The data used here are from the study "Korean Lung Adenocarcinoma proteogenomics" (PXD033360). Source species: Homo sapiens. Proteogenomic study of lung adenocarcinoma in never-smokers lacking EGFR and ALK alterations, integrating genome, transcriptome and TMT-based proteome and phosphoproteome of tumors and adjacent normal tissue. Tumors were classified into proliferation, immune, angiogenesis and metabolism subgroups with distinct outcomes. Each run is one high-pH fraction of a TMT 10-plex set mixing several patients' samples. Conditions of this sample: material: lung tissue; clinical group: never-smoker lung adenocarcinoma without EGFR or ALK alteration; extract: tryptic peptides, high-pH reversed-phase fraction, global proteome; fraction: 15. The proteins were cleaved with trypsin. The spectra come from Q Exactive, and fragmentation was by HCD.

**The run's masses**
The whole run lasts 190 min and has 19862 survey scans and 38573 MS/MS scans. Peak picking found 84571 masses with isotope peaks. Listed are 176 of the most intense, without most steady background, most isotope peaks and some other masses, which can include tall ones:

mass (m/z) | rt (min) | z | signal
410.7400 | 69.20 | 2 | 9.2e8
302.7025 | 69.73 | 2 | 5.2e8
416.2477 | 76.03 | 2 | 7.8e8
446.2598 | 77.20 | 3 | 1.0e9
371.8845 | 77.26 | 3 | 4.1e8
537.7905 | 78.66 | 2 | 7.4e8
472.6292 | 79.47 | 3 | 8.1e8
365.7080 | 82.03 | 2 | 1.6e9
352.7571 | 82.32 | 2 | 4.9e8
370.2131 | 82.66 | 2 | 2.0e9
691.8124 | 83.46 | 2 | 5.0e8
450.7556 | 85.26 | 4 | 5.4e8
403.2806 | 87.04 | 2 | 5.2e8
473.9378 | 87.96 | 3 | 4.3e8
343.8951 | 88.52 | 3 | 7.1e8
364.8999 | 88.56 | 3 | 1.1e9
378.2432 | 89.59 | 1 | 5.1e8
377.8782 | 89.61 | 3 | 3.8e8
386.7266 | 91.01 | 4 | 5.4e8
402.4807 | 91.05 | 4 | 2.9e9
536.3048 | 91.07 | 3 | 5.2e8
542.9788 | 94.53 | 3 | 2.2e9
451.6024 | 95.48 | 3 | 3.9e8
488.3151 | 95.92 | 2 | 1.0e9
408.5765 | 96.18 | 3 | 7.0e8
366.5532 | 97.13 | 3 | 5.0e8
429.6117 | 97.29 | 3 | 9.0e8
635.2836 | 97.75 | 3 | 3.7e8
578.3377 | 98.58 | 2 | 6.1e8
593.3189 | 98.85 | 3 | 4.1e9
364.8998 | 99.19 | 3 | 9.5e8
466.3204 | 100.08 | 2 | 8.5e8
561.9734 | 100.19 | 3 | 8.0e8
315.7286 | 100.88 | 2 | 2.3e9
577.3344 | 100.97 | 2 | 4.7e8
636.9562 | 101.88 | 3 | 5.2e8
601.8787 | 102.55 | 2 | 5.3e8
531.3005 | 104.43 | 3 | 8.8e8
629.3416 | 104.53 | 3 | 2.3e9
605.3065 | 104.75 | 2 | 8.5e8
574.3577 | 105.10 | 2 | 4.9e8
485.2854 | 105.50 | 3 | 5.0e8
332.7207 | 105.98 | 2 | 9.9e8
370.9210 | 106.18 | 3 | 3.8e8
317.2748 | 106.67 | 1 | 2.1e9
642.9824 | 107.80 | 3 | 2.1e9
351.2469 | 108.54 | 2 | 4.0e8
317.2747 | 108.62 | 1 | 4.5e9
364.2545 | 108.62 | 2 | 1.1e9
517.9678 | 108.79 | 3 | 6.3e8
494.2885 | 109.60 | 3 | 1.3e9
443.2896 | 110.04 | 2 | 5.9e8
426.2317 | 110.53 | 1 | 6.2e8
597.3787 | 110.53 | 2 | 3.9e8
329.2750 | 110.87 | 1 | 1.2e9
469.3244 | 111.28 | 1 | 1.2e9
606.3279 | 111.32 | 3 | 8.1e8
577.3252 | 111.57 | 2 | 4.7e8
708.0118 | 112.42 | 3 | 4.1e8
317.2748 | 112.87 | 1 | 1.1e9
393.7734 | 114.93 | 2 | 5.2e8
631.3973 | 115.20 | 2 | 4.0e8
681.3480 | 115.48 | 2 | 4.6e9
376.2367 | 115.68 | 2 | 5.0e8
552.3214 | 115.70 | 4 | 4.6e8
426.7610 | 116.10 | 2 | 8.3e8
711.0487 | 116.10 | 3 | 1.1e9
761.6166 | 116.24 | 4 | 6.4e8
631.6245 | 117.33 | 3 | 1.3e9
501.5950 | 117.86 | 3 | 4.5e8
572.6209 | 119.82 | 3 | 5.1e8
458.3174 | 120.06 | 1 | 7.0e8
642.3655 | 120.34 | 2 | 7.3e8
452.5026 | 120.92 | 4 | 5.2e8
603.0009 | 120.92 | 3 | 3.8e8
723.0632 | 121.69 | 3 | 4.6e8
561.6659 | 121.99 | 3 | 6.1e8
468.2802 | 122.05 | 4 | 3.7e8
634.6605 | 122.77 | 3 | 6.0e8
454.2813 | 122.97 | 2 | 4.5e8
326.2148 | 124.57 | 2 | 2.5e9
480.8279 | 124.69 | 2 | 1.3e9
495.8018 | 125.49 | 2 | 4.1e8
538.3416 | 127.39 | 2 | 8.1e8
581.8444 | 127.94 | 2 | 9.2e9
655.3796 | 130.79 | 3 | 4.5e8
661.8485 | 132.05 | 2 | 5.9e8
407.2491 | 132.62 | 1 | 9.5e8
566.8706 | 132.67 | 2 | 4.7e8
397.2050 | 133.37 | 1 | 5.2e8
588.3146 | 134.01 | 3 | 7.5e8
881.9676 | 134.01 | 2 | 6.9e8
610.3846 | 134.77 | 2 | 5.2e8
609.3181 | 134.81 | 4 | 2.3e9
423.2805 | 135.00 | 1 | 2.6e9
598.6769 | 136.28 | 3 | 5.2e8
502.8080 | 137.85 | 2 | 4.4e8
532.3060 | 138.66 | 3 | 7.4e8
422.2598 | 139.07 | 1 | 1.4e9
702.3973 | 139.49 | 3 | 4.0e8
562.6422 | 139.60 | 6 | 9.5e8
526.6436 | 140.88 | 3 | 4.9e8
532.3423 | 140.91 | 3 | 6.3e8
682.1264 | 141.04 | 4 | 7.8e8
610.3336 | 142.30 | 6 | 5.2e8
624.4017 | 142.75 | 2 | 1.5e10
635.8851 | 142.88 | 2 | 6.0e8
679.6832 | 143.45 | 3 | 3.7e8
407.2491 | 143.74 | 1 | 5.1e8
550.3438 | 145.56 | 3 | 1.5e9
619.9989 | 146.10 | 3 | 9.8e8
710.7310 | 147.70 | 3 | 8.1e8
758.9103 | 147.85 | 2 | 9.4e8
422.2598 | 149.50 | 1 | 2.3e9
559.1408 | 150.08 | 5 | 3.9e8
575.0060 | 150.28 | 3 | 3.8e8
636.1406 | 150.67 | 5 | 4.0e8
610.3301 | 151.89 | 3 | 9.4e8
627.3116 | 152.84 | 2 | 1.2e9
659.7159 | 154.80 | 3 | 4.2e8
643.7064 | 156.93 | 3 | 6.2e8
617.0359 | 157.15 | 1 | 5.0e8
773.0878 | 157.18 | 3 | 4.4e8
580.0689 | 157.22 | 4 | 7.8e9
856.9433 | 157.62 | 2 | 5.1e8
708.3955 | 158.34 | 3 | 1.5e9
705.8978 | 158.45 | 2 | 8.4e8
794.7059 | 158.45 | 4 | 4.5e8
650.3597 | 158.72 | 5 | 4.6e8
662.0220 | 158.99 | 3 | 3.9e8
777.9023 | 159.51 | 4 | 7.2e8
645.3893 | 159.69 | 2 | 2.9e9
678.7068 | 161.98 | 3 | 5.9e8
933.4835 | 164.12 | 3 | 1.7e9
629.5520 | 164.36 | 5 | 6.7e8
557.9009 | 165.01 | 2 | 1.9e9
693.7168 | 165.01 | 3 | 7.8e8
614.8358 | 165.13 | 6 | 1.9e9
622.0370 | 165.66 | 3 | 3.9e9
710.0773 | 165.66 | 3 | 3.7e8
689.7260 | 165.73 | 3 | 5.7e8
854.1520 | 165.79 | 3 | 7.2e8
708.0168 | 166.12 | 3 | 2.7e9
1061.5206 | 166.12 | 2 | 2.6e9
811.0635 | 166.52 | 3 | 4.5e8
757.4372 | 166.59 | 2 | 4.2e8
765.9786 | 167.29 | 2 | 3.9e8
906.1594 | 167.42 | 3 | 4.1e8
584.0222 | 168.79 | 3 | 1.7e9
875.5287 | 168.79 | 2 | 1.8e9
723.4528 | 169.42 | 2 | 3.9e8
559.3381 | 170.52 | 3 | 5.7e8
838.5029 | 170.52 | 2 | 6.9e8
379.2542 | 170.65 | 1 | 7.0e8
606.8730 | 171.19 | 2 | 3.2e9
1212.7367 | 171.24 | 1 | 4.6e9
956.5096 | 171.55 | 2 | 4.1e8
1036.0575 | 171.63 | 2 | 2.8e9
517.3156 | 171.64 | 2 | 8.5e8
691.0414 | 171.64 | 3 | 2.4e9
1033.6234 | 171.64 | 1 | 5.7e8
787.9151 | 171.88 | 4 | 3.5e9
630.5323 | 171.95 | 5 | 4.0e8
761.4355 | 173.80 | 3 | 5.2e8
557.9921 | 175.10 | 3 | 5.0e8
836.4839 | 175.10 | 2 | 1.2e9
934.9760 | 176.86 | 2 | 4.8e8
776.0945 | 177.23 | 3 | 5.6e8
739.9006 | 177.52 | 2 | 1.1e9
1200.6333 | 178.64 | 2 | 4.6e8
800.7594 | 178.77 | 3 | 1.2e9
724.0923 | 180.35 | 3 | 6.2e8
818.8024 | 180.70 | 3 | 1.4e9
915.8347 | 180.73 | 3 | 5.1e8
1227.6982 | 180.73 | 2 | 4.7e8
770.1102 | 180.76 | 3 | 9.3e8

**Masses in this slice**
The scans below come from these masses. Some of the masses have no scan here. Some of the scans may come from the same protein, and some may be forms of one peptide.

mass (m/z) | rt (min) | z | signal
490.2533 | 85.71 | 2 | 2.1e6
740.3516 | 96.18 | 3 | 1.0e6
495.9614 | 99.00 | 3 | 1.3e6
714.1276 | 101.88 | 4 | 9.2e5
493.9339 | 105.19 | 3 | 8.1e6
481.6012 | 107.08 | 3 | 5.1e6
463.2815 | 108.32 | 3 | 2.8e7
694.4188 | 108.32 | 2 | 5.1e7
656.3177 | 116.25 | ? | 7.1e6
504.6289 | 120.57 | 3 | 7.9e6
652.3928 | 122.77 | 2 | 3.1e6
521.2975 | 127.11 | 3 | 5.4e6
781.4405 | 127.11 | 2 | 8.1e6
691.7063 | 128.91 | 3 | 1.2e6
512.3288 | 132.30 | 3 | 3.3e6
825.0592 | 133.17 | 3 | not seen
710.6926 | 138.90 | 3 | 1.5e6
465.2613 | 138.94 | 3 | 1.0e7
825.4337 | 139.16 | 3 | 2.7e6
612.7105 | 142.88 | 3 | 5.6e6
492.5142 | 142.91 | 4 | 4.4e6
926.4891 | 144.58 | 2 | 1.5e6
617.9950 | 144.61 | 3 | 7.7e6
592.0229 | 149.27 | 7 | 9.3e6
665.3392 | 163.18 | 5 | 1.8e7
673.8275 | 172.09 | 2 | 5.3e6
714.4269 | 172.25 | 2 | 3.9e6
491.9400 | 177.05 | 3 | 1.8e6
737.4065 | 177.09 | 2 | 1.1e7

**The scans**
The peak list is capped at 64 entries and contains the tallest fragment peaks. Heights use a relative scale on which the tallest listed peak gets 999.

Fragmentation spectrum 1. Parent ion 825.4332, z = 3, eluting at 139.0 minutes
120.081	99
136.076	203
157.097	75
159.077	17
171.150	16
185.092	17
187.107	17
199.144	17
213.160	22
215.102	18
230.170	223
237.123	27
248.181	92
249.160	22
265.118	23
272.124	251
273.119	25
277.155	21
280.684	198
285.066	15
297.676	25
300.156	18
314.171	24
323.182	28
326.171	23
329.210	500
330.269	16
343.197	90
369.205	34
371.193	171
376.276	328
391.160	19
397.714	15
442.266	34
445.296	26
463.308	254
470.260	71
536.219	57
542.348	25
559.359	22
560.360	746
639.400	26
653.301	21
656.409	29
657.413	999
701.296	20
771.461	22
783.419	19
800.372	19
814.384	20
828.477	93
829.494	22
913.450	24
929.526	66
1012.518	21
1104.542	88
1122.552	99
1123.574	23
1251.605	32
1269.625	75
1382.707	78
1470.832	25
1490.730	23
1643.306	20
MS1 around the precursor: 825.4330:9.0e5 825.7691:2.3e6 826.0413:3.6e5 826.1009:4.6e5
Matched peaks:
  120.081 immonium F
  136.076 immonium Y
  157.097 b2+
  159.077 TG internal
  171.150 VV-CO internal
  185.092 PS internal
  187.107 VD-CO internal
  199.144 VV internal
  215.102 VD internal
  230.170 whole tag
  237.123 YT-CO internal
  249.160 LY-CO internal
  265.118 YT internal
  272.124 b3+
  273.119 TGN internal
  277.155 LY internal
  280.684 y3++
  314.171 VDV internal
  329.210 y4++
  343.197 a4+
  371.193 b4+
  376.276 y1+
  442.266 a5+
  445.296 y2-H2O+
  463.308 y2+
  470.260 b5+
  542.348 y3-H2O+
  560.360 y3+
  639.400 y4-H2O+
  657.413 y4+
  771.461 y5+
  828.477 y6+
  929.526 y7+
  1104.542 b12-H2O+
  1122.552 b12+
  1251.605 b13-H2O+
  1269.625 b13+
  1382.707 b14+
Proposed peptide: GVDVVVGGHSNTFLYTGNPPSK[+229.1629] (99%)

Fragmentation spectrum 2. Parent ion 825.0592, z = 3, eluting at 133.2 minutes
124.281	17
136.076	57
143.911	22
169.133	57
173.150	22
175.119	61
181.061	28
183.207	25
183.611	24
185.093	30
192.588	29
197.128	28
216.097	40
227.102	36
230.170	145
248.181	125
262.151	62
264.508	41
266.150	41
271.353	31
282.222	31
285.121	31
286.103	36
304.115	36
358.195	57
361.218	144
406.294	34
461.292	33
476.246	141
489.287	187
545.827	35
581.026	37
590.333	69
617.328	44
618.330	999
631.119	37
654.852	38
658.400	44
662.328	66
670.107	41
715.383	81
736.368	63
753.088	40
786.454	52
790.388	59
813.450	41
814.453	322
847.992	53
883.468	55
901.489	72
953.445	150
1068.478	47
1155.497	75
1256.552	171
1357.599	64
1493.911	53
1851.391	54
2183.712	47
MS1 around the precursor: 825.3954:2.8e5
Matched peaks:
  136.076 immonium Y
  169.133 PV-CO internal
  175.119 y1+
  197.128 PV internal
  216.097 SQ internal
  227.102 EP internal
  230.170 whole tag
  262.151 y2+
  286.103 TSD-H2O internal
  304.115 TSD internal
  361.218 y3+
  461.292 a3+
  476.246 y4+
  489.287 b3+
  590.333 a4+
  618.330 b4+
  662.328 y5+
  715.383 b5+
  786.454 a6+
  790.388 y6+
  814.453 b6+
  883.468 b7-H2O+
  901.489 b7+
  953.445 y7+
  1068.478 y8+
  1155.497 y9+
  1256.552 y10+
  1357.599 y11+
Proposed peptide: [+229.1629]-STAEPVSQSTTSDYQWDVSR (99%)

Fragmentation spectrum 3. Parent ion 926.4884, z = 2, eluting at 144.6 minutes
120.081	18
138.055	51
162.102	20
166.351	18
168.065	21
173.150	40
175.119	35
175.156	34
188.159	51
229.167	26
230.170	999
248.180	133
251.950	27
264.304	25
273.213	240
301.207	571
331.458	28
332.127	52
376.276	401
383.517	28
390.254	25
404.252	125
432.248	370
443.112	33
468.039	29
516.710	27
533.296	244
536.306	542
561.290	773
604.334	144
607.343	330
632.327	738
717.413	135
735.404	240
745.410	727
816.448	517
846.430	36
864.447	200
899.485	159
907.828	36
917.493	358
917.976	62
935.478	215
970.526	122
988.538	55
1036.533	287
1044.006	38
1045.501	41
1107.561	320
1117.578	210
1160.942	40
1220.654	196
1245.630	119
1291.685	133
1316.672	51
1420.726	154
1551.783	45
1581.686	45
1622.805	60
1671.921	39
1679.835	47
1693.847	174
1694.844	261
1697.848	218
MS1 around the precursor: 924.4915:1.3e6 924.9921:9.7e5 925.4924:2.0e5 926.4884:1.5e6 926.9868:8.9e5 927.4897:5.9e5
Matched peaks:
  230.170 whole tag
  273.213 a1+
  301.207 b1+
  332.127 MEA internal
  376.276 y1+
  404.252 a2+
  432.248 b2+
  533.296 a3+
  536.306 y2+
  561.290 b3+
  604.334 a4+
  607.343 y3+
  632.327 b4+
  717.413 a5+
  735.404 y4+
  745.410 b5+
  816.448 b6+
  846.430 y5-H2O+
  864.447 y5+
  899.485 b7-H2O+
  917.493 b7+
  917.976 precursor-NH3++
  935.478 y6+
  970.526 b8-H2O+
  988.538 b8+
  1036.533 y7+
  1107.561 y8+
  1117.578 b9+
  1220.654 y9+
  1245.630 b10+
  1291.685 y10+
  1316.672 b11+
  1420.726 y11+
  1551.783 y12+
Proposed peptide: [+229.1629]-AMEALATAEQAC[+57.0215]K[+229.1629] (99%)

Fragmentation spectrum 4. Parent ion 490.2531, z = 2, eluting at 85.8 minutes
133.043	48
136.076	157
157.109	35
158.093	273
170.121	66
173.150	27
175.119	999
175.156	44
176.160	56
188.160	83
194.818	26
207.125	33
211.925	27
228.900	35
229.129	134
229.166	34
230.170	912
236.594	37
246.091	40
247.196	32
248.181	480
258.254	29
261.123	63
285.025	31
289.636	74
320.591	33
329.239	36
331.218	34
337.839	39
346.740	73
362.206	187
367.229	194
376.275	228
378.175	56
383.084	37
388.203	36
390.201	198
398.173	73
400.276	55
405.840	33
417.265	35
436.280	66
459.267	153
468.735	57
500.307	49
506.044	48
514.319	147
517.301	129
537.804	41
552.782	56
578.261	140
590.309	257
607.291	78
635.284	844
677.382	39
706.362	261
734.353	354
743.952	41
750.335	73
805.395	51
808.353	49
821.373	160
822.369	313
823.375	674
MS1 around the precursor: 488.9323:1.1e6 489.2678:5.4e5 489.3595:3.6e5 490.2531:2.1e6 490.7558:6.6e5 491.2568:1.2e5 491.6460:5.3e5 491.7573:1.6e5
Matched peaks:
  133.043 immonium C(cam)
  157.109 y1-H2O+
  158.093 y1-NH3+
  175.119 y1+
  229.129 y2-NH3+
  230.170 whole tag
  246.091 MGG internal
  362.206 a1+
  390.201 b1+
  459.267 y5+
  578.261 b3+
  590.309 y6+
  607.291 a4+
  635.284 b4+
  706.362 a5+
  734.353 b5+
  805.395 b6+
Proposed peptide: [+229.1629]-C[+57.0215]MGGVAR (98%)

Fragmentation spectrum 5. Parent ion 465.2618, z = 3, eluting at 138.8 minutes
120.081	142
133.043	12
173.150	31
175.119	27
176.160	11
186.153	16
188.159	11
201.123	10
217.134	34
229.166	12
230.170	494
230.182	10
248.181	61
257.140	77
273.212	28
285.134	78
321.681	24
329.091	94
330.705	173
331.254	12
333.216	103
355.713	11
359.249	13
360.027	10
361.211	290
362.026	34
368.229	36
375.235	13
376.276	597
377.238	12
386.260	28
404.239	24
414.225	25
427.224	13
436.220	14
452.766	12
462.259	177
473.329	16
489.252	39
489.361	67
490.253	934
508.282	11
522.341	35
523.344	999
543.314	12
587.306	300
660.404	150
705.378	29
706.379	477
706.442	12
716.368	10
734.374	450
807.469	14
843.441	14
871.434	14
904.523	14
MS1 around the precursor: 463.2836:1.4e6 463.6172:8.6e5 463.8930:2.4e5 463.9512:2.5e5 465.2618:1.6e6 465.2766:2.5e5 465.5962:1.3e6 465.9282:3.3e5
Matched peaks:
  120.081 immonium F
  230.170 whole tag
  257.140 FH-CO internal
  285.134 FH internal
  330.705 y3++
  333.216 a1+
  359.249 y1-NH3+
  361.211 b1+
  376.276 y1+
  404.239 y4++
  436.220 b5++
  452.766 y5++
  462.259 a2+
  490.253 b2+
  508.282 y6-H2O++
  523.344 y2+
  587.306 b3+
  660.404 y3+
  706.379 a4+
  716.368 b4-H2O+
  734.374 b4+
  807.469 y4+
  843.441 a5+
  871.434 b5+
  904.523 y5+
Proposed peptide: [+229.1629]-MEPFHFK[+229.1629] (99%)

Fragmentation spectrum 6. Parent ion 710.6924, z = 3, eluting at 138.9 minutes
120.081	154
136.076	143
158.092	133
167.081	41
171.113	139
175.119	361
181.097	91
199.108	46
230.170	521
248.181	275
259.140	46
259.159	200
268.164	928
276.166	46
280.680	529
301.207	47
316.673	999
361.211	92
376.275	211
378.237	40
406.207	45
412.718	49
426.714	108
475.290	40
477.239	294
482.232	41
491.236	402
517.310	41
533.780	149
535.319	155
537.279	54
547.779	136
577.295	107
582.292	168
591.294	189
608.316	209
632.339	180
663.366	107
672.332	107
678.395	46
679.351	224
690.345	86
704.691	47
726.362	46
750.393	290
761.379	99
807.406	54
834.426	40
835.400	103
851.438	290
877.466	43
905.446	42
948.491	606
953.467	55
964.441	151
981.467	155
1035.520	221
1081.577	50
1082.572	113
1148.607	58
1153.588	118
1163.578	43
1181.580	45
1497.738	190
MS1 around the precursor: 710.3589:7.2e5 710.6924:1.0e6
Matched peaks:
  120.081 immonium F
  136.076 immonium Y
  158.092 y1-NH3+
  171.113 PT-CO internal
  175.119 y1+
  181.097 PT-H2O internal
  199.108 PT internal
  230.170 whole tag
  259.140 y2-NH3+
  259.159 b2++
  276.166 y2+
  316.673 b3++
  361.211 b1+
  406.207 y3-NH3+
  426.714 b5++
  482.232 b6-H2O++
  491.236 b6++
  517.310 b2+
  537.279 y4+
  547.779 b7++
  582.292 b8-H2O++
  591.294 b8++
  608.316 y5+
  632.339 b3+
  672.332 b4-NH3+
  679.351 y6+
  690.345 b10++
  704.691 precursor-NH3+++
  750.393 y7+
  761.379 b12++
  835.400 b5-NH3+
  851.438 y8+
  948.491 y9+
  953.467 a6+
  964.441 b6-NH3+
  981.467 b6+
  1035.520 y10+
  1148.607 y11+
  1153.588 a8+
  1163.578 b8-H2O+
  1181.580 b8+
  1497.738 y14+
Proposed peptide: [+229.1629]-MRN[+0.9840]GYELSPTAAANFTR selected as M+1 (90%)

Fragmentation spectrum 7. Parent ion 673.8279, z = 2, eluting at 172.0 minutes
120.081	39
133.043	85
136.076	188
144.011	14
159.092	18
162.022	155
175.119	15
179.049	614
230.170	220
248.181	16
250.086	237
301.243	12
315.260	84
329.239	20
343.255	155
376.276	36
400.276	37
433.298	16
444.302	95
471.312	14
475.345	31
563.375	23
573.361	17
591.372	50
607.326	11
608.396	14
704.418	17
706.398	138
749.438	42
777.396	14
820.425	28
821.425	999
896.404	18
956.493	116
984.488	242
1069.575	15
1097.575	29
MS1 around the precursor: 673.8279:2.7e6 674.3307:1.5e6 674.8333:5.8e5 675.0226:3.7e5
Matched peaks:
  120.081 immonium F
  133.043 immonium C(cam)
  136.076 immonium Y
  179.049 y1+
  230.170 whole tag
  250.086 y2+
  315.260 a1+
  343.255 b1+
  444.302 b2+
  563.375 a3+
  573.361 b3-H2O+
  591.372 b3+
  706.398 b4+
  821.425 b5+
  956.493 a6+
  984.488 b6+
  1069.575 a7+
  1097.575 b7+
Proposed peptide: [+229.1629]-ITFDDYIAC[+57.0215] (99%)

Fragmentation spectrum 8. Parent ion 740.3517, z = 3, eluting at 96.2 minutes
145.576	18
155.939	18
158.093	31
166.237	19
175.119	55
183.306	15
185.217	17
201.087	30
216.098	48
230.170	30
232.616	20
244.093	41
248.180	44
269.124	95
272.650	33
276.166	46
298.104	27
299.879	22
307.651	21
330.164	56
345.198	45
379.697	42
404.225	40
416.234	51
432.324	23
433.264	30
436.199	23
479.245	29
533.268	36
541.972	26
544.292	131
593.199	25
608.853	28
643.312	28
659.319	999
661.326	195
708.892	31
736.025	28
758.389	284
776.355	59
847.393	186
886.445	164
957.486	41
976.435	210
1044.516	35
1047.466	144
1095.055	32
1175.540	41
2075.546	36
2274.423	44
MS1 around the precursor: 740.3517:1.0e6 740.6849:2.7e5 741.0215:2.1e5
Matched peaks:
  158.093 y1-NH3+
  175.119 y1+
  201.087 AE internal
  216.098 SQ internal
  230.170 whole tag
  244.093 QD internal
  276.166 y2+
  345.198 b1+
  404.225 y3+
  416.234 b2+
  533.268 y4+
  544.292 b3+
  643.312 y5-H2O+
  659.319 b4+
  661.326 y5+
  758.389 b5+
  776.355 y6+
  847.393 y7+
  886.445 b6+
  957.486 b7+
  976.435 y8+
  1044.516 b8+
  1047.466 y9+
Proposed peptide: [+229.1629]-DAQDVQASQAEADQQ[+0.9840]QTR (90%)

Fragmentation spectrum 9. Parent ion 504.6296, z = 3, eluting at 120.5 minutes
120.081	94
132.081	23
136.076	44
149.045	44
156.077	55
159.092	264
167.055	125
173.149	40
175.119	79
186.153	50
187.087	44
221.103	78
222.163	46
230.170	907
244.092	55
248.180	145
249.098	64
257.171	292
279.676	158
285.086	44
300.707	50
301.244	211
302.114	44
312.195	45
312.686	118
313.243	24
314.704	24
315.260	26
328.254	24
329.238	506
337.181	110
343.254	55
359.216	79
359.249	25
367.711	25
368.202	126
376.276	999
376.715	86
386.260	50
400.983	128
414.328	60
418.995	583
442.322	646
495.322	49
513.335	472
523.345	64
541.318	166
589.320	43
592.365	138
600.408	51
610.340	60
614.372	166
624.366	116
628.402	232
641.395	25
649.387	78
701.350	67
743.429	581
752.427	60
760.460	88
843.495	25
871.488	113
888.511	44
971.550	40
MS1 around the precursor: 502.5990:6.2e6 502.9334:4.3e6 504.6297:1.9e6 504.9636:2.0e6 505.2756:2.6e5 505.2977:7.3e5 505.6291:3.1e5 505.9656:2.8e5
Matched peaks:
  159.092 immonium W
  230.170 whole tag
  244.092 DQ internal
  257.171 y2++
  301.244 a1+
  302.114 WD internal
  312.686 y3-NH3++
  329.238 b1+
  359.249 y1-NH3+
  376.276 y1+
  376.715 y4-NH3++
  414.328 a2+
  442.322 b2+
  495.322 y2-H2O+
  513.335 y2+
  600.408 a3+
  624.366 y3-NH3+
  628.402 b3+
  641.395 y3+
  743.429 b4+
  752.427 y4-NH3+
  843.495 a5+
  871.488 b5+
Proposed peptide: [+229.1629]-VLWDQQHK[+229.1629] (99%)

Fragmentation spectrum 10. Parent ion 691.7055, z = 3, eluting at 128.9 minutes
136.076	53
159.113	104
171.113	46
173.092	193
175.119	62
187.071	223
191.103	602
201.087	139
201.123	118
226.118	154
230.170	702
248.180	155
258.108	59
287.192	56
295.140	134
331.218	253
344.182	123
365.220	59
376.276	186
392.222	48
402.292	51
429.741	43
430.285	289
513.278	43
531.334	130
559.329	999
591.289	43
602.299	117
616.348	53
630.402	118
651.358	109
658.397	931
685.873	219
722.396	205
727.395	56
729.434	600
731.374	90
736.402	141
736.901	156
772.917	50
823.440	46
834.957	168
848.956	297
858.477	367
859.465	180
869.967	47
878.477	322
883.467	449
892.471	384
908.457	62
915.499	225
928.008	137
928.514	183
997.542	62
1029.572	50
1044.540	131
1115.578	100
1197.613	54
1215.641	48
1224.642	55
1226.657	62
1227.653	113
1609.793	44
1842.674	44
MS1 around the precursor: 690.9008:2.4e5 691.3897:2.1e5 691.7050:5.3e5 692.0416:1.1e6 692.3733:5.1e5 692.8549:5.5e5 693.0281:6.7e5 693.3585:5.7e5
Matched peaks:
  171.113 VA internal
  173.092 y2-H2O+
  187.071 EG internal
  191.103 y2+
  201.087 AE internal
  201.123 VT internal
  226.118 PQ internal
  230.170 whole tag
  258.108 AEG internal
  331.218 b1+
  402.292 a2+
  430.285 b2+
  531.334 a3+
  559.329 b3+
  630.402 a4+
  658.397 b4+
  685.873 b11++
  727.395 b12-H2O++
  729.434 b5+
  736.402 b12++
  736.901 b12++ isotope
  848.956 b14++
  858.477 b6+
  859.465 y8+
  883.467 b15-H2O++
  892.471 b15++
  915.499 b7+
  1029.572 y10+
  1044.540 b8+
  1115.578 b9+
  1197.613 y12-H2O+
  1215.641 y12+
Proposed peptide: [+229.1629]-TVEVAEGEAVRTPQSVTA (99%)

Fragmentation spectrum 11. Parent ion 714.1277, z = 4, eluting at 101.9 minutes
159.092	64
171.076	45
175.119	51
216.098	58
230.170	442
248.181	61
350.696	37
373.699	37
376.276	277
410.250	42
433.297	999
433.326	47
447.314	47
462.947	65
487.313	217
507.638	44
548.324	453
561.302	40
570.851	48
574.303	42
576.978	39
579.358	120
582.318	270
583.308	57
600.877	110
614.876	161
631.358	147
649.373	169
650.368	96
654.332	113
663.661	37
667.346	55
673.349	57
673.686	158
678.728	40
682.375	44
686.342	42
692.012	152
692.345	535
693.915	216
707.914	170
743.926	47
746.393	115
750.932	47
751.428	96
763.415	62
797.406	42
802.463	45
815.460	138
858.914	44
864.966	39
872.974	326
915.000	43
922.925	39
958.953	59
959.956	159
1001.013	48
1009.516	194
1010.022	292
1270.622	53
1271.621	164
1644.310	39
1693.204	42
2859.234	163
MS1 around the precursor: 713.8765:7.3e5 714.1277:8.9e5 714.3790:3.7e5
Matched peaks:
  159.092 immonium W
  216.098 SQ internal
  230.170 whole tag
  373.699 y5-NH3++
  376.276 y1+
  410.250 b7+++
  433.297 y2+
  487.313 b4++
  548.324 y3+
  579.358 b6++
  582.318 b11+++
  614.876 b7++
  631.358 y4-H2O+
  649.373 y4+
  673.349 b14+++
  673.686 b14+++ isotope
  707.914 b8++
  746.393 y5-NH3+
  751.428 b9++
  763.415 y5+
  815.460 b10++
  872.974 b11++
  1001.013 b14-NH3++
  1009.516 b14++
  1010.022 b14++ isotope
Proposed peptide: [+229.1629]-RK[+229.1629]TEPSAWSQDTGDANTN[+0.9840]GK[+229.1629] selected as M+2 (90%)

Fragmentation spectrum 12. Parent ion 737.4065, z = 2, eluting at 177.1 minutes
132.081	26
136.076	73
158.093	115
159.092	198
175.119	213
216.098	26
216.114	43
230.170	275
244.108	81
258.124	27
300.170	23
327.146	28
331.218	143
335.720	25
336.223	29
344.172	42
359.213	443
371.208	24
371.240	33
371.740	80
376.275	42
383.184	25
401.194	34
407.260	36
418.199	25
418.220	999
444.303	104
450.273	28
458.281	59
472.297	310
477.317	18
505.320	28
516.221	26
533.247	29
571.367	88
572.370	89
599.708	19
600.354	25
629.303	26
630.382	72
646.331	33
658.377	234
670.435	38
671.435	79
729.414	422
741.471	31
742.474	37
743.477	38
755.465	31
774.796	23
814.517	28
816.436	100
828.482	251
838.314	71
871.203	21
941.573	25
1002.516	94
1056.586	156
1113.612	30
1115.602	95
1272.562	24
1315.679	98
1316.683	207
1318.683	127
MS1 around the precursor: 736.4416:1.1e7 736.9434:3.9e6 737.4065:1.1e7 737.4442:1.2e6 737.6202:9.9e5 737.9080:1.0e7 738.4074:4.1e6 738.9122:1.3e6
Matched peaks:
  158.093 y1-NH3+
  159.092 immonium W
  175.119 y1+
  216.114 GW-CO internal
  230.170 whole tag
  244.108 GW internal
  258.124 WA internal
  300.170 LW internal
  331.218 a1+
  344.172 y2-NH3+
  359.213 b1+
  371.208 LWA internal
  401.194 y3-NH3+
  418.220 y3+
  444.303 a2+
  472.297 b2+
  516.221 y4-NH3+
  533.247 y4+
  629.303 y5-NH3+
  630.382 a3+
  646.331 y5+
  658.377 b3+
  729.414 b4+
  816.436 y7+
  828.482 b5+
  941.573 b6+
  1002.516 y8+
  1056.586 b7+
  1113.612 b8+
  1115.602 y9+
Proposed peptide: [+229.1629]-ELWAVLN[+0.9840]GWR (99%)

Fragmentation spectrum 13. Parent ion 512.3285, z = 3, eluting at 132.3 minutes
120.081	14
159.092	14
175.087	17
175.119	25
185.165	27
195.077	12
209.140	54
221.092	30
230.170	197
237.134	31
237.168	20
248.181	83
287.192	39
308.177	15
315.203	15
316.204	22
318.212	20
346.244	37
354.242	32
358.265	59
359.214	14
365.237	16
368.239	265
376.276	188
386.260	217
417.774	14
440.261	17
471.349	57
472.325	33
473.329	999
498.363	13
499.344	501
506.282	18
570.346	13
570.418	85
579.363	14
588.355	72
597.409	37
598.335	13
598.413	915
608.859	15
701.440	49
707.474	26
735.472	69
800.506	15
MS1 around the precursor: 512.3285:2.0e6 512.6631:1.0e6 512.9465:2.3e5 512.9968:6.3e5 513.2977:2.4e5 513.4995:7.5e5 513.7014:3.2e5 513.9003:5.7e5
Matched peaks:
  209.140 VH-CO internal
  230.170 whole tag
  237.134 VH internal
  237.168 y2++
  287.192 b1+
  358.265 a2+
  368.239 b5++
  376.276 y1+
  386.260 b2+
  417.774 b6++
  471.349 a3+
  473.329 y2+
  499.344 b3+
  570.346 y3-H2O+
  570.418 a4+
  588.355 y3+
  598.413 b4+
  701.440 y4+
  707.474 a5+
  735.472 b5+
  800.506 y5+
Proposed peptide: [+229.1629]-GVIVHVIDPK[+229.1629] (99%)

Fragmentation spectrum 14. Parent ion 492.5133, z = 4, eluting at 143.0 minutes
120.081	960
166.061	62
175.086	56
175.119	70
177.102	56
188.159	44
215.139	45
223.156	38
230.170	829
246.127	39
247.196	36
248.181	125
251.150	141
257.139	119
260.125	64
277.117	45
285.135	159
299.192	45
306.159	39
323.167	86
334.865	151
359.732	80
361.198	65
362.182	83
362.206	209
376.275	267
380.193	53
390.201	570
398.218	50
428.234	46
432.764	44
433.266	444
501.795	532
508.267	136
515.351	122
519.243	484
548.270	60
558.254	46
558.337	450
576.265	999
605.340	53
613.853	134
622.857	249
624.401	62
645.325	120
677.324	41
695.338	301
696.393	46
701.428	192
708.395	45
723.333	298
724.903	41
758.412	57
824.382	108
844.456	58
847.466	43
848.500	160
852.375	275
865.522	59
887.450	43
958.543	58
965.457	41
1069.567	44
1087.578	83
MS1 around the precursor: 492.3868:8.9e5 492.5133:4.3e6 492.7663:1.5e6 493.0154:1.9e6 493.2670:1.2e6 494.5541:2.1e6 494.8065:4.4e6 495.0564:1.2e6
Matched peaks:
  120.081 immonium F
  223.156 LH-CO internal
  230.170 whole tag
  251.150 LH internal
  257.139 HF-CO internal
  277.117 FE internal
  285.135 HF internal
  334.865 y5+++
  359.732 y3++
  362.182 ELH-H2O internal
  362.206 a1+
  376.275 y1+
  380.193 ELH internal
  390.201 b1+
  398.218 LHF internal
  433.266 y4++
  501.795 y5++
  515.351 y2-NH3+
  519.243 b2+
  548.270 a3+
  558.254 b3-H2O+
  558.337 y6++
  576.265 b3+
  613.853 y7-H2O++
  622.857 y7++
  695.338 a4+
  696.393 y8++
  701.428 y3-NH3+
  723.333 b4+
  724.903 y9++
  824.382 a5+
  848.500 y4-NH3+
  852.375 b5+
  865.522 y4+
  965.457 b6+
Proposed peptide: [+229.1629]-C[+57.0215]EGFELHFWRK[+229.1629] (99%)

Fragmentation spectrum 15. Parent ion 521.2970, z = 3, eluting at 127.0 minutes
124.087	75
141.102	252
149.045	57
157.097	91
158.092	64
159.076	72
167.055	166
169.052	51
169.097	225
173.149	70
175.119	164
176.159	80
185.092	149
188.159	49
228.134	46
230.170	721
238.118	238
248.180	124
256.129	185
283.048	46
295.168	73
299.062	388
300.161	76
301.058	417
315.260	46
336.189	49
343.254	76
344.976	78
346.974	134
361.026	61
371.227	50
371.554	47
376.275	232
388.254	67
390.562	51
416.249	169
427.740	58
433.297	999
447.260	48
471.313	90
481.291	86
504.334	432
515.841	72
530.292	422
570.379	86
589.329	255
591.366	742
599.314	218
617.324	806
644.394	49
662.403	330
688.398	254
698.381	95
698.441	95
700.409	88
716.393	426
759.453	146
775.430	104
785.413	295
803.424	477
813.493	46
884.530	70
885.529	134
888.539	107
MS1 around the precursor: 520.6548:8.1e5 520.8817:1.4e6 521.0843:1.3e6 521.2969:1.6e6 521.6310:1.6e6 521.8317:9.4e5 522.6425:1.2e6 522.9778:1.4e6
Matched peaks:
  141.102 PA-CO internal
  157.097 SP-CO internal
  159.076 AS internal
  169.097 PA internal
  185.092 SP internal
  230.170 whole tag
  238.118 SPA-H2O internal
  256.129 SPA internal
  371.227 y6-H2O++
  376.275 y1+
  388.254 a1+
  416.249 b1+
  433.297 y2+
  504.334 y3+
  530.292 b2+
  589.329 a3+
  591.366 y4+
  599.314 b3-H2O+
  617.324 b3+
  644.394 y5-H2O+
  662.403 y5+
  688.398 a4+
  698.381 b4-H2O+
  716.393 b4+
  759.453 y6+
  775.430 a5+
  785.413 b5-H2O+
  803.424 b5+
Proposed peptide: [+229.1629]-WNSVSPASAGK[+229.1629] (99%)

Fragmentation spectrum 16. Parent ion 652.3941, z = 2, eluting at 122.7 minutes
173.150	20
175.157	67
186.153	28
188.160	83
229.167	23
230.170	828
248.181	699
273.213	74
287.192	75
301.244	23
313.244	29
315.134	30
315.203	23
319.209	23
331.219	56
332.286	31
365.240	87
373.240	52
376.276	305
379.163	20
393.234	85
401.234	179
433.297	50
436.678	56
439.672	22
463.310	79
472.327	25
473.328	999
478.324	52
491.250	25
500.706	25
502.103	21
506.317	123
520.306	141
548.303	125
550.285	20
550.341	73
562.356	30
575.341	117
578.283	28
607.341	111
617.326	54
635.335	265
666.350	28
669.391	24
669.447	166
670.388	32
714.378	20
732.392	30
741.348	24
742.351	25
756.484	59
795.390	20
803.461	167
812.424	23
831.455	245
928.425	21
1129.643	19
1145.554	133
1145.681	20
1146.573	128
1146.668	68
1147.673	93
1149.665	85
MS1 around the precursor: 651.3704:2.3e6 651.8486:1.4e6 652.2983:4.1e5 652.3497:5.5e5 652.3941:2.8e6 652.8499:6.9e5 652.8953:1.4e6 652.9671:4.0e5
Matched peaks:
  230.170 whole tag
  287.192 b1+
  373.240 a2+
  376.276 y1+
  401.234 b2+
  473.328 y2+
  520.306 a3+
  548.303 b3+
  607.341 a4+
  617.326 b4-H2O+
  635.335 b4+
  669.447 y4+
  714.378 b5-H2O+
  732.392 b5+
  756.484 y5+
  803.461 a6+
  831.455 b6+
Proposed peptide: [+229.1629]-GNFSPVPK[+229.1629] (99%)

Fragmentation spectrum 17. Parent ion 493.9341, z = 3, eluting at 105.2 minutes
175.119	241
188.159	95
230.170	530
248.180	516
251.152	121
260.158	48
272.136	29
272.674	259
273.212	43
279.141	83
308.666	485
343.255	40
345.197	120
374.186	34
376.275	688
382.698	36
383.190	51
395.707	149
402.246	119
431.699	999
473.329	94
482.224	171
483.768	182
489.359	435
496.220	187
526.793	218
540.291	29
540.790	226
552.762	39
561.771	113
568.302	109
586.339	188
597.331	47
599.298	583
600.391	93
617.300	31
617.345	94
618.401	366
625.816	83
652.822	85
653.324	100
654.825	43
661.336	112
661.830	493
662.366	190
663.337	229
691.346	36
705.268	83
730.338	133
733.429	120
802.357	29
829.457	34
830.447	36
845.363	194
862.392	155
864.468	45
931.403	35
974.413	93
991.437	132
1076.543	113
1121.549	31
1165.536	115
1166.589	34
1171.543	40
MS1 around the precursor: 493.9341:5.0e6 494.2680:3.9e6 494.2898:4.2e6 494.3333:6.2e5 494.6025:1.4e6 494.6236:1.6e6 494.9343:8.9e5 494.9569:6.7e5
Matched peaks:
  230.170 whole tag
  251.152 b2++
  272.136 RD internal
  308.666 b3++
  345.197 b1+
  374.186 b4++
  376.275 y1+
  431.699 b5++
  489.359 y2+
  496.220 b6++
  552.762 b7++
  568.302 y7++
  599.298 b3-NH3+
  600.391 y3-H2O+
  618.401 y3+
  730.338 b4-NH3+
  733.429 y4+
  845.363 b5-NH3+
  862.392 b5+
  864.468 y5+
  974.413 b6-NH3+
  991.437 b6+
Proposed peptide: [+229.1629]-DRDMDELK[+229.1629] (99%)

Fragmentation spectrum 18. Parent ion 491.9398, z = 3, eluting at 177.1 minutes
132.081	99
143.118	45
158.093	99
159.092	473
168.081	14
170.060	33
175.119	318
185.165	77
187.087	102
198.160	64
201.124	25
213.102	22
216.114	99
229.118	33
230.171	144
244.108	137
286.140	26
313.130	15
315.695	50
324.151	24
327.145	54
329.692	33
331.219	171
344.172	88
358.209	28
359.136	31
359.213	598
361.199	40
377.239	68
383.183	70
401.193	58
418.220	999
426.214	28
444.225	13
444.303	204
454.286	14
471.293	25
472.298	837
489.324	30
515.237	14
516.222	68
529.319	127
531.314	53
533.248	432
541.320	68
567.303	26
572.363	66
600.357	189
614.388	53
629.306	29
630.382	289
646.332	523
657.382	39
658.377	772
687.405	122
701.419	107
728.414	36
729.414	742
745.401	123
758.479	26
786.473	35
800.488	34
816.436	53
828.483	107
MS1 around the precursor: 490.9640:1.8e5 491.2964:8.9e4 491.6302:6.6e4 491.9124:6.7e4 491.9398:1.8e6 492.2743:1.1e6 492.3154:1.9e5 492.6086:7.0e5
Same neutral mass as scan 12, in a different charge state and at about the same time. Shared peaks include that scan's b3+, b4+, b5+, y1+, y3+, y4+, y5+ and y7+.
Matched peaks:
  158.093 y1-NH3+
  159.092 immonium W
  175.119 y1+
  201.124 LN[+0.9840]-CO internal
  216.114 GW-CO internal
  229.118 LN[+0.9840] internal
  230.171 whole tag
  244.108 GW internal
  286.140 LN[+0.9840]G internal
  331.219 a1+
  344.172 y2-NH3+
  359.136 N[+0.9840]GW internal
  359.213 b1+
  361.199 y2+
  401.193 y3-NH3+
  418.220 y3+
  444.303 a2+
  454.286 b2-H2O+
  472.298 b2+
  515.237 y4-H2O+
  516.222 y4-NH3+
  533.248 y4+
  629.306 y5-NH3+
  630.382 a3+
  646.332 y5+
  658.377 b3+
  701.419 a4+
  729.414 b4+
  745.401 y6+
  800.488 a5+
  816.436 y7+
  828.483 b5+
Proposed peptide: [+229.1629]-ELWAVLN[+0.9840]GWR (99%)

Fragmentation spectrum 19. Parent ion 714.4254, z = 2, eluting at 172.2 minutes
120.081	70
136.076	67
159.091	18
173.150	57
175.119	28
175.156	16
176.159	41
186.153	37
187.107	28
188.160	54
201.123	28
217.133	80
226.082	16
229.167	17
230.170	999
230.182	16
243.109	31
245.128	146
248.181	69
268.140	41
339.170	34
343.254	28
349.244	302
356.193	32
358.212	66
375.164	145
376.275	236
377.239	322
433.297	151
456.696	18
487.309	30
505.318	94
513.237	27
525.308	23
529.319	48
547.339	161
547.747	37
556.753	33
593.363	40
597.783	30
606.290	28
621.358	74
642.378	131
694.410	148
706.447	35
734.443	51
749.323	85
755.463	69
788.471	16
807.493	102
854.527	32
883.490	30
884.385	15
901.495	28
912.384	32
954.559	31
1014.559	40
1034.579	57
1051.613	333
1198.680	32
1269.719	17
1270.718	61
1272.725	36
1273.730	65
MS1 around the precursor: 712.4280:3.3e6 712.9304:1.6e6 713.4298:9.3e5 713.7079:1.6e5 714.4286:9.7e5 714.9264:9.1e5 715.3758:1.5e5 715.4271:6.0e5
Matched peaks:
  120.081 immonium F
  230.170 whole tag
  349.244 a1+
  358.212 PFI internal
  376.275 y1+
  377.239 b1+
  433.297 y2+
  547.339 y3+
  593.363 a3+
  621.358 b3+
  694.410 y4+
  706.447 a4+
  734.443 b4+
  807.493 y5+
  954.559 y6+
  1051.613 y7+
Proposed peptide: [+229.1629]-FPFIFNGK[+229.1629] (90%) or [+229.1629]-FPFLFNGK[+229.1629] (10%)
Mass alone cannot separate the I and L versions.

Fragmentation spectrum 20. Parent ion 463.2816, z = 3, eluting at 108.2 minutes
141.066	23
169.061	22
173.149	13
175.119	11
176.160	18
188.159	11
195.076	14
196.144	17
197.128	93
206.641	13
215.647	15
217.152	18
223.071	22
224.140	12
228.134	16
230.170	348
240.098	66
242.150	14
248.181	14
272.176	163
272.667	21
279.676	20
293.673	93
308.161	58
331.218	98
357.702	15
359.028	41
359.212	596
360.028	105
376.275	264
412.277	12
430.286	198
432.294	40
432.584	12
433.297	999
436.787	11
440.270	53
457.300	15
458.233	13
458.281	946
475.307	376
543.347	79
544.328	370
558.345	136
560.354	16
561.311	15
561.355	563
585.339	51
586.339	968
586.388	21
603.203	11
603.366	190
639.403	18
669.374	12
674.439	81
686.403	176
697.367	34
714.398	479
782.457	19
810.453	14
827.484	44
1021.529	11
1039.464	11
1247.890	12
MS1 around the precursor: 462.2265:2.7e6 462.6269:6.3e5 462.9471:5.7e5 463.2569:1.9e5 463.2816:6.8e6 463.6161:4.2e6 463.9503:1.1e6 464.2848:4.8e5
Matched peaks:
  217.152 y2++
  228.134 VQ internal
  230.170 whole tag
  242.150 QL internal
  272.667 y3-NH3++
  331.218 a1+
  359.212 b1+
  376.275 y1+
  430.286 a2+
  433.297 y2+
  440.270 b2-H2O+
  458.281 b2+
  543.347 y3-H2O+
  544.328 y3-NH3+
  558.345 a3+
  561.355 y3+
  586.339 b3+
  674.439 y4+
  686.403 a4+
  697.367 b4-NH3+
  714.398 b4+
  810.453 b5-NH3+
  827.484 b5+
Proposed peptide: [+229.1629]-EVQQLQGK[+229.1629] (99%)

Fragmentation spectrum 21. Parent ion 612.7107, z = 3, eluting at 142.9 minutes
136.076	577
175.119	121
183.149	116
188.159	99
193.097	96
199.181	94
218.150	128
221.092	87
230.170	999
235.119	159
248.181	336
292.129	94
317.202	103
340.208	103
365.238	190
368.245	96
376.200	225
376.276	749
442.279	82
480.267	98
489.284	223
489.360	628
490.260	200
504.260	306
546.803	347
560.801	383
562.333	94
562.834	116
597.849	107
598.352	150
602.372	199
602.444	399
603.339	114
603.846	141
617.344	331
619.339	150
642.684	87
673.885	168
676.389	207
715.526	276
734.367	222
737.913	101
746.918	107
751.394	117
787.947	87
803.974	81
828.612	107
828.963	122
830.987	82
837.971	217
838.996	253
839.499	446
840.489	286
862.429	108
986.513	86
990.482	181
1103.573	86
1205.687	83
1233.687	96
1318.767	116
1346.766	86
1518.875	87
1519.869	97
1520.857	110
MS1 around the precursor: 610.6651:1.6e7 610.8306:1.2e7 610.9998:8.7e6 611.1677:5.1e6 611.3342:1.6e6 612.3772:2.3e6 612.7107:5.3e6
Matched peaks:
  136.076 immonium Y
  230.170 whole tag
  317.202 b1+
  376.200 b4++
  376.276 y1+
  480.267 b2+
  489.360 y2+
  504.260 b6++
  560.801 b7++
  602.444 y3+
  617.344 b8++
  619.339 b3-NH3+
  673.885 b9++
  715.526 y4+
  734.367 b4-NH3+
  751.394 b4+
  828.612 y5+
  862.429 b5-NH3+
  990.482 b6-NH3+
  1103.573 b7-NH3+
  1205.687 a8+
  1233.687 b8+
  1318.767 a9+
  1346.766 b9+
Proposed peptide: [+229.1629]-SYRDQQLLLLK[+229.1629] selected as M+1 (99%)

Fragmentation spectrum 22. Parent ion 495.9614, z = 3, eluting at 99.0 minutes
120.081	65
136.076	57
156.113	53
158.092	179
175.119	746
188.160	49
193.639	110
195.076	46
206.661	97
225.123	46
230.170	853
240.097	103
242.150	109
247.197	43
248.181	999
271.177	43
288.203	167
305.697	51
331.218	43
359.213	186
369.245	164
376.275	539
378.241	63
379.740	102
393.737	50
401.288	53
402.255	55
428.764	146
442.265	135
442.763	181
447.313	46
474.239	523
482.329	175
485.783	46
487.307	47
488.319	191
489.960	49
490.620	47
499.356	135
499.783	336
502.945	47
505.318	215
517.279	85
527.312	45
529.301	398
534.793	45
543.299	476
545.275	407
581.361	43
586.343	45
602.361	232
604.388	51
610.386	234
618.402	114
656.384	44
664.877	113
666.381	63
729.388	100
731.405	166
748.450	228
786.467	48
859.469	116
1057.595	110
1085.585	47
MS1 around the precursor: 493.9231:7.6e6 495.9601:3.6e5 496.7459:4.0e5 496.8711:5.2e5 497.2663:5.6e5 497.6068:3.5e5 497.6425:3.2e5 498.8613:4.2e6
Matched peaks:
  158.092 y1-NH3+
  175.119 y1+
  193.639 b1++
  230.170 whole tag
  271.177 y2-NH3+
  288.203 y2+
  305.697 b3-NH3++
  378.241 b4++
  401.288 y3+
  442.763 b5++
  482.329 b2-NH3+
  488.319 y4+
  489.960 precursor-H2O+++
  499.356 b2+
  499.783 b6++
  543.299 b7++
  602.361 y5+
  610.386 b3-NH3+
  656.384 b9++
  731.405 y6+
  859.469 y7+
  1057.595 a7+
  1085.585 b7+
Proposed peptide: [+229.1629]-RLQQENSILR (99%)

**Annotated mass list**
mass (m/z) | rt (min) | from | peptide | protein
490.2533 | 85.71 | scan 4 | [+229.1629]-C[+57.0215]MGGVAR | NT5E
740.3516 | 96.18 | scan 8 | [+229.1629]-DAQDVQASQAEADQQ[+0.9840]QTR | RRBP1
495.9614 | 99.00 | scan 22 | [+229.1629]-RLQQENSILR | RRBP1
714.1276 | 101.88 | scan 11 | [+229.1629]-RK[+229.1629]TEPSAWSQDTGDANTN[+0.9840]GK[+229.1629] selected as M+2 | MTDH
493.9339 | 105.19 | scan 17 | [+229.1629]-DRDMDELK[+229.1629] | ATP1A1
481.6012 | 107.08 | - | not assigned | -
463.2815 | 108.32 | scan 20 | [+229.1629]-EVQQLQGK[+229.1629] | RRBP1
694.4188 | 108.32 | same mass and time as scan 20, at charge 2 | [+229.1629]-EVQQLQGK[+229.1629] | RRBP1
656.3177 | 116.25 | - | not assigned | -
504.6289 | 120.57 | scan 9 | [+229.1629]-VLWDQQHK[+229.1629] | SERPING1
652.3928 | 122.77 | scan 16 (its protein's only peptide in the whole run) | [+229.1629]-GNFSPVPK[+229.1629] | RABGAP1L (rests on one peptide)
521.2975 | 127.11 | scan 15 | [+229.1629]-WNSVSPASAGK[+229.1629] | MTDH
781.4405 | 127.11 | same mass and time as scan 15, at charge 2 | [+229.1629]-WNSVSPASAGK[+229.1629] | MTDH
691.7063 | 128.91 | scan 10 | [+229.1629]-TVEVAEGEAVRTPQSVTA | MTDH
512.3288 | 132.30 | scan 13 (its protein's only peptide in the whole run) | [+229.1629]-GVIVHVIDPK[+229.1629] | CEMIP (rests on one peptide)
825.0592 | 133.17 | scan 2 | [+229.1629]-STAEPVSQSTTSDYQWDVSR | MTDH
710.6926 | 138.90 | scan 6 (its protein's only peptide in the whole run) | [+229.1629]-MRN[+0.9840]GYELSPTAAANFTR selected as M+1 | PSMB2 (rests on one peptide)
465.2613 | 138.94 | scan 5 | [+229.1629]-MEPFHFK[+229.1629] | SERPING1
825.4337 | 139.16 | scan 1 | GVDVVVGGHSNTFLYTGNPPSK[+229.1629] | NT5E
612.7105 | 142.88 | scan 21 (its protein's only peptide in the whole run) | [+229.1629]-SYRDQQLLLLK[+229.1629] selected as M+1 | LPGAT1 (rests on one peptide)
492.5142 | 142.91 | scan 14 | [+229.1629]-C[+57.0215]EGFELHFWRK[+229.1629] | TES
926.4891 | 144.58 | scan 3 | [+229.1629]-AMEALATAEQAC[+57.0215]K[+229.1629] | RRBP1
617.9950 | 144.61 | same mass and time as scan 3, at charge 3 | [+229.1629]-AMEALATAEQAC[+57.0215]K[+229.1629] | RRBP1
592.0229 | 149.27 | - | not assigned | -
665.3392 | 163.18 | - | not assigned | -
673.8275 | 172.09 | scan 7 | [+229.1629]-ITFDDYIAC[+57.0215] | SRI
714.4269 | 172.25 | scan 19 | [+229.1629]-FPFIFNGK[+229.1629] | IGF2R (or a close relative)
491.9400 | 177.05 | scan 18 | [+229.1629]-ELWAVLN[+0.9840]GWR | SRI
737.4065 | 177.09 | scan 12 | [+229.1629]-ELWAVLN[+0.9840]GWR | SRI

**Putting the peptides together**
- Scans 1 and 4: 2 peptides of 5'-nucleotidase (NT5E, P21589). These scans cover residues 57-63 and 235-256 of its 574 residues.
- Scans 2, 10, 11 and 15: 4 peptides of Protein LYRIC (MTDH, Q86UE4). These scans cover residues 132-149, 304-334 and 351-370 of its 582 residues.
- Scans 3, 8, 20 and 22: 4 peptides of Ribosome-binding protein 1 (RRBP1, Q9P2E9). These scans cover residues 772-779, 797-806, 971-988 and 1027-1039 of its 1410 residues.
- Scans 5 and 9: 2 peptides of Plasma protease C1 inhibitor (SERPING1, P05155). These scans cover residues 310-316 and 480-487 of its 500 residues.
- Scans 7, 12 and 18: 2 peptides of Sorcin (SRI, P30626). These scans cover residues 97-106 and 154-162 of its 198 residues.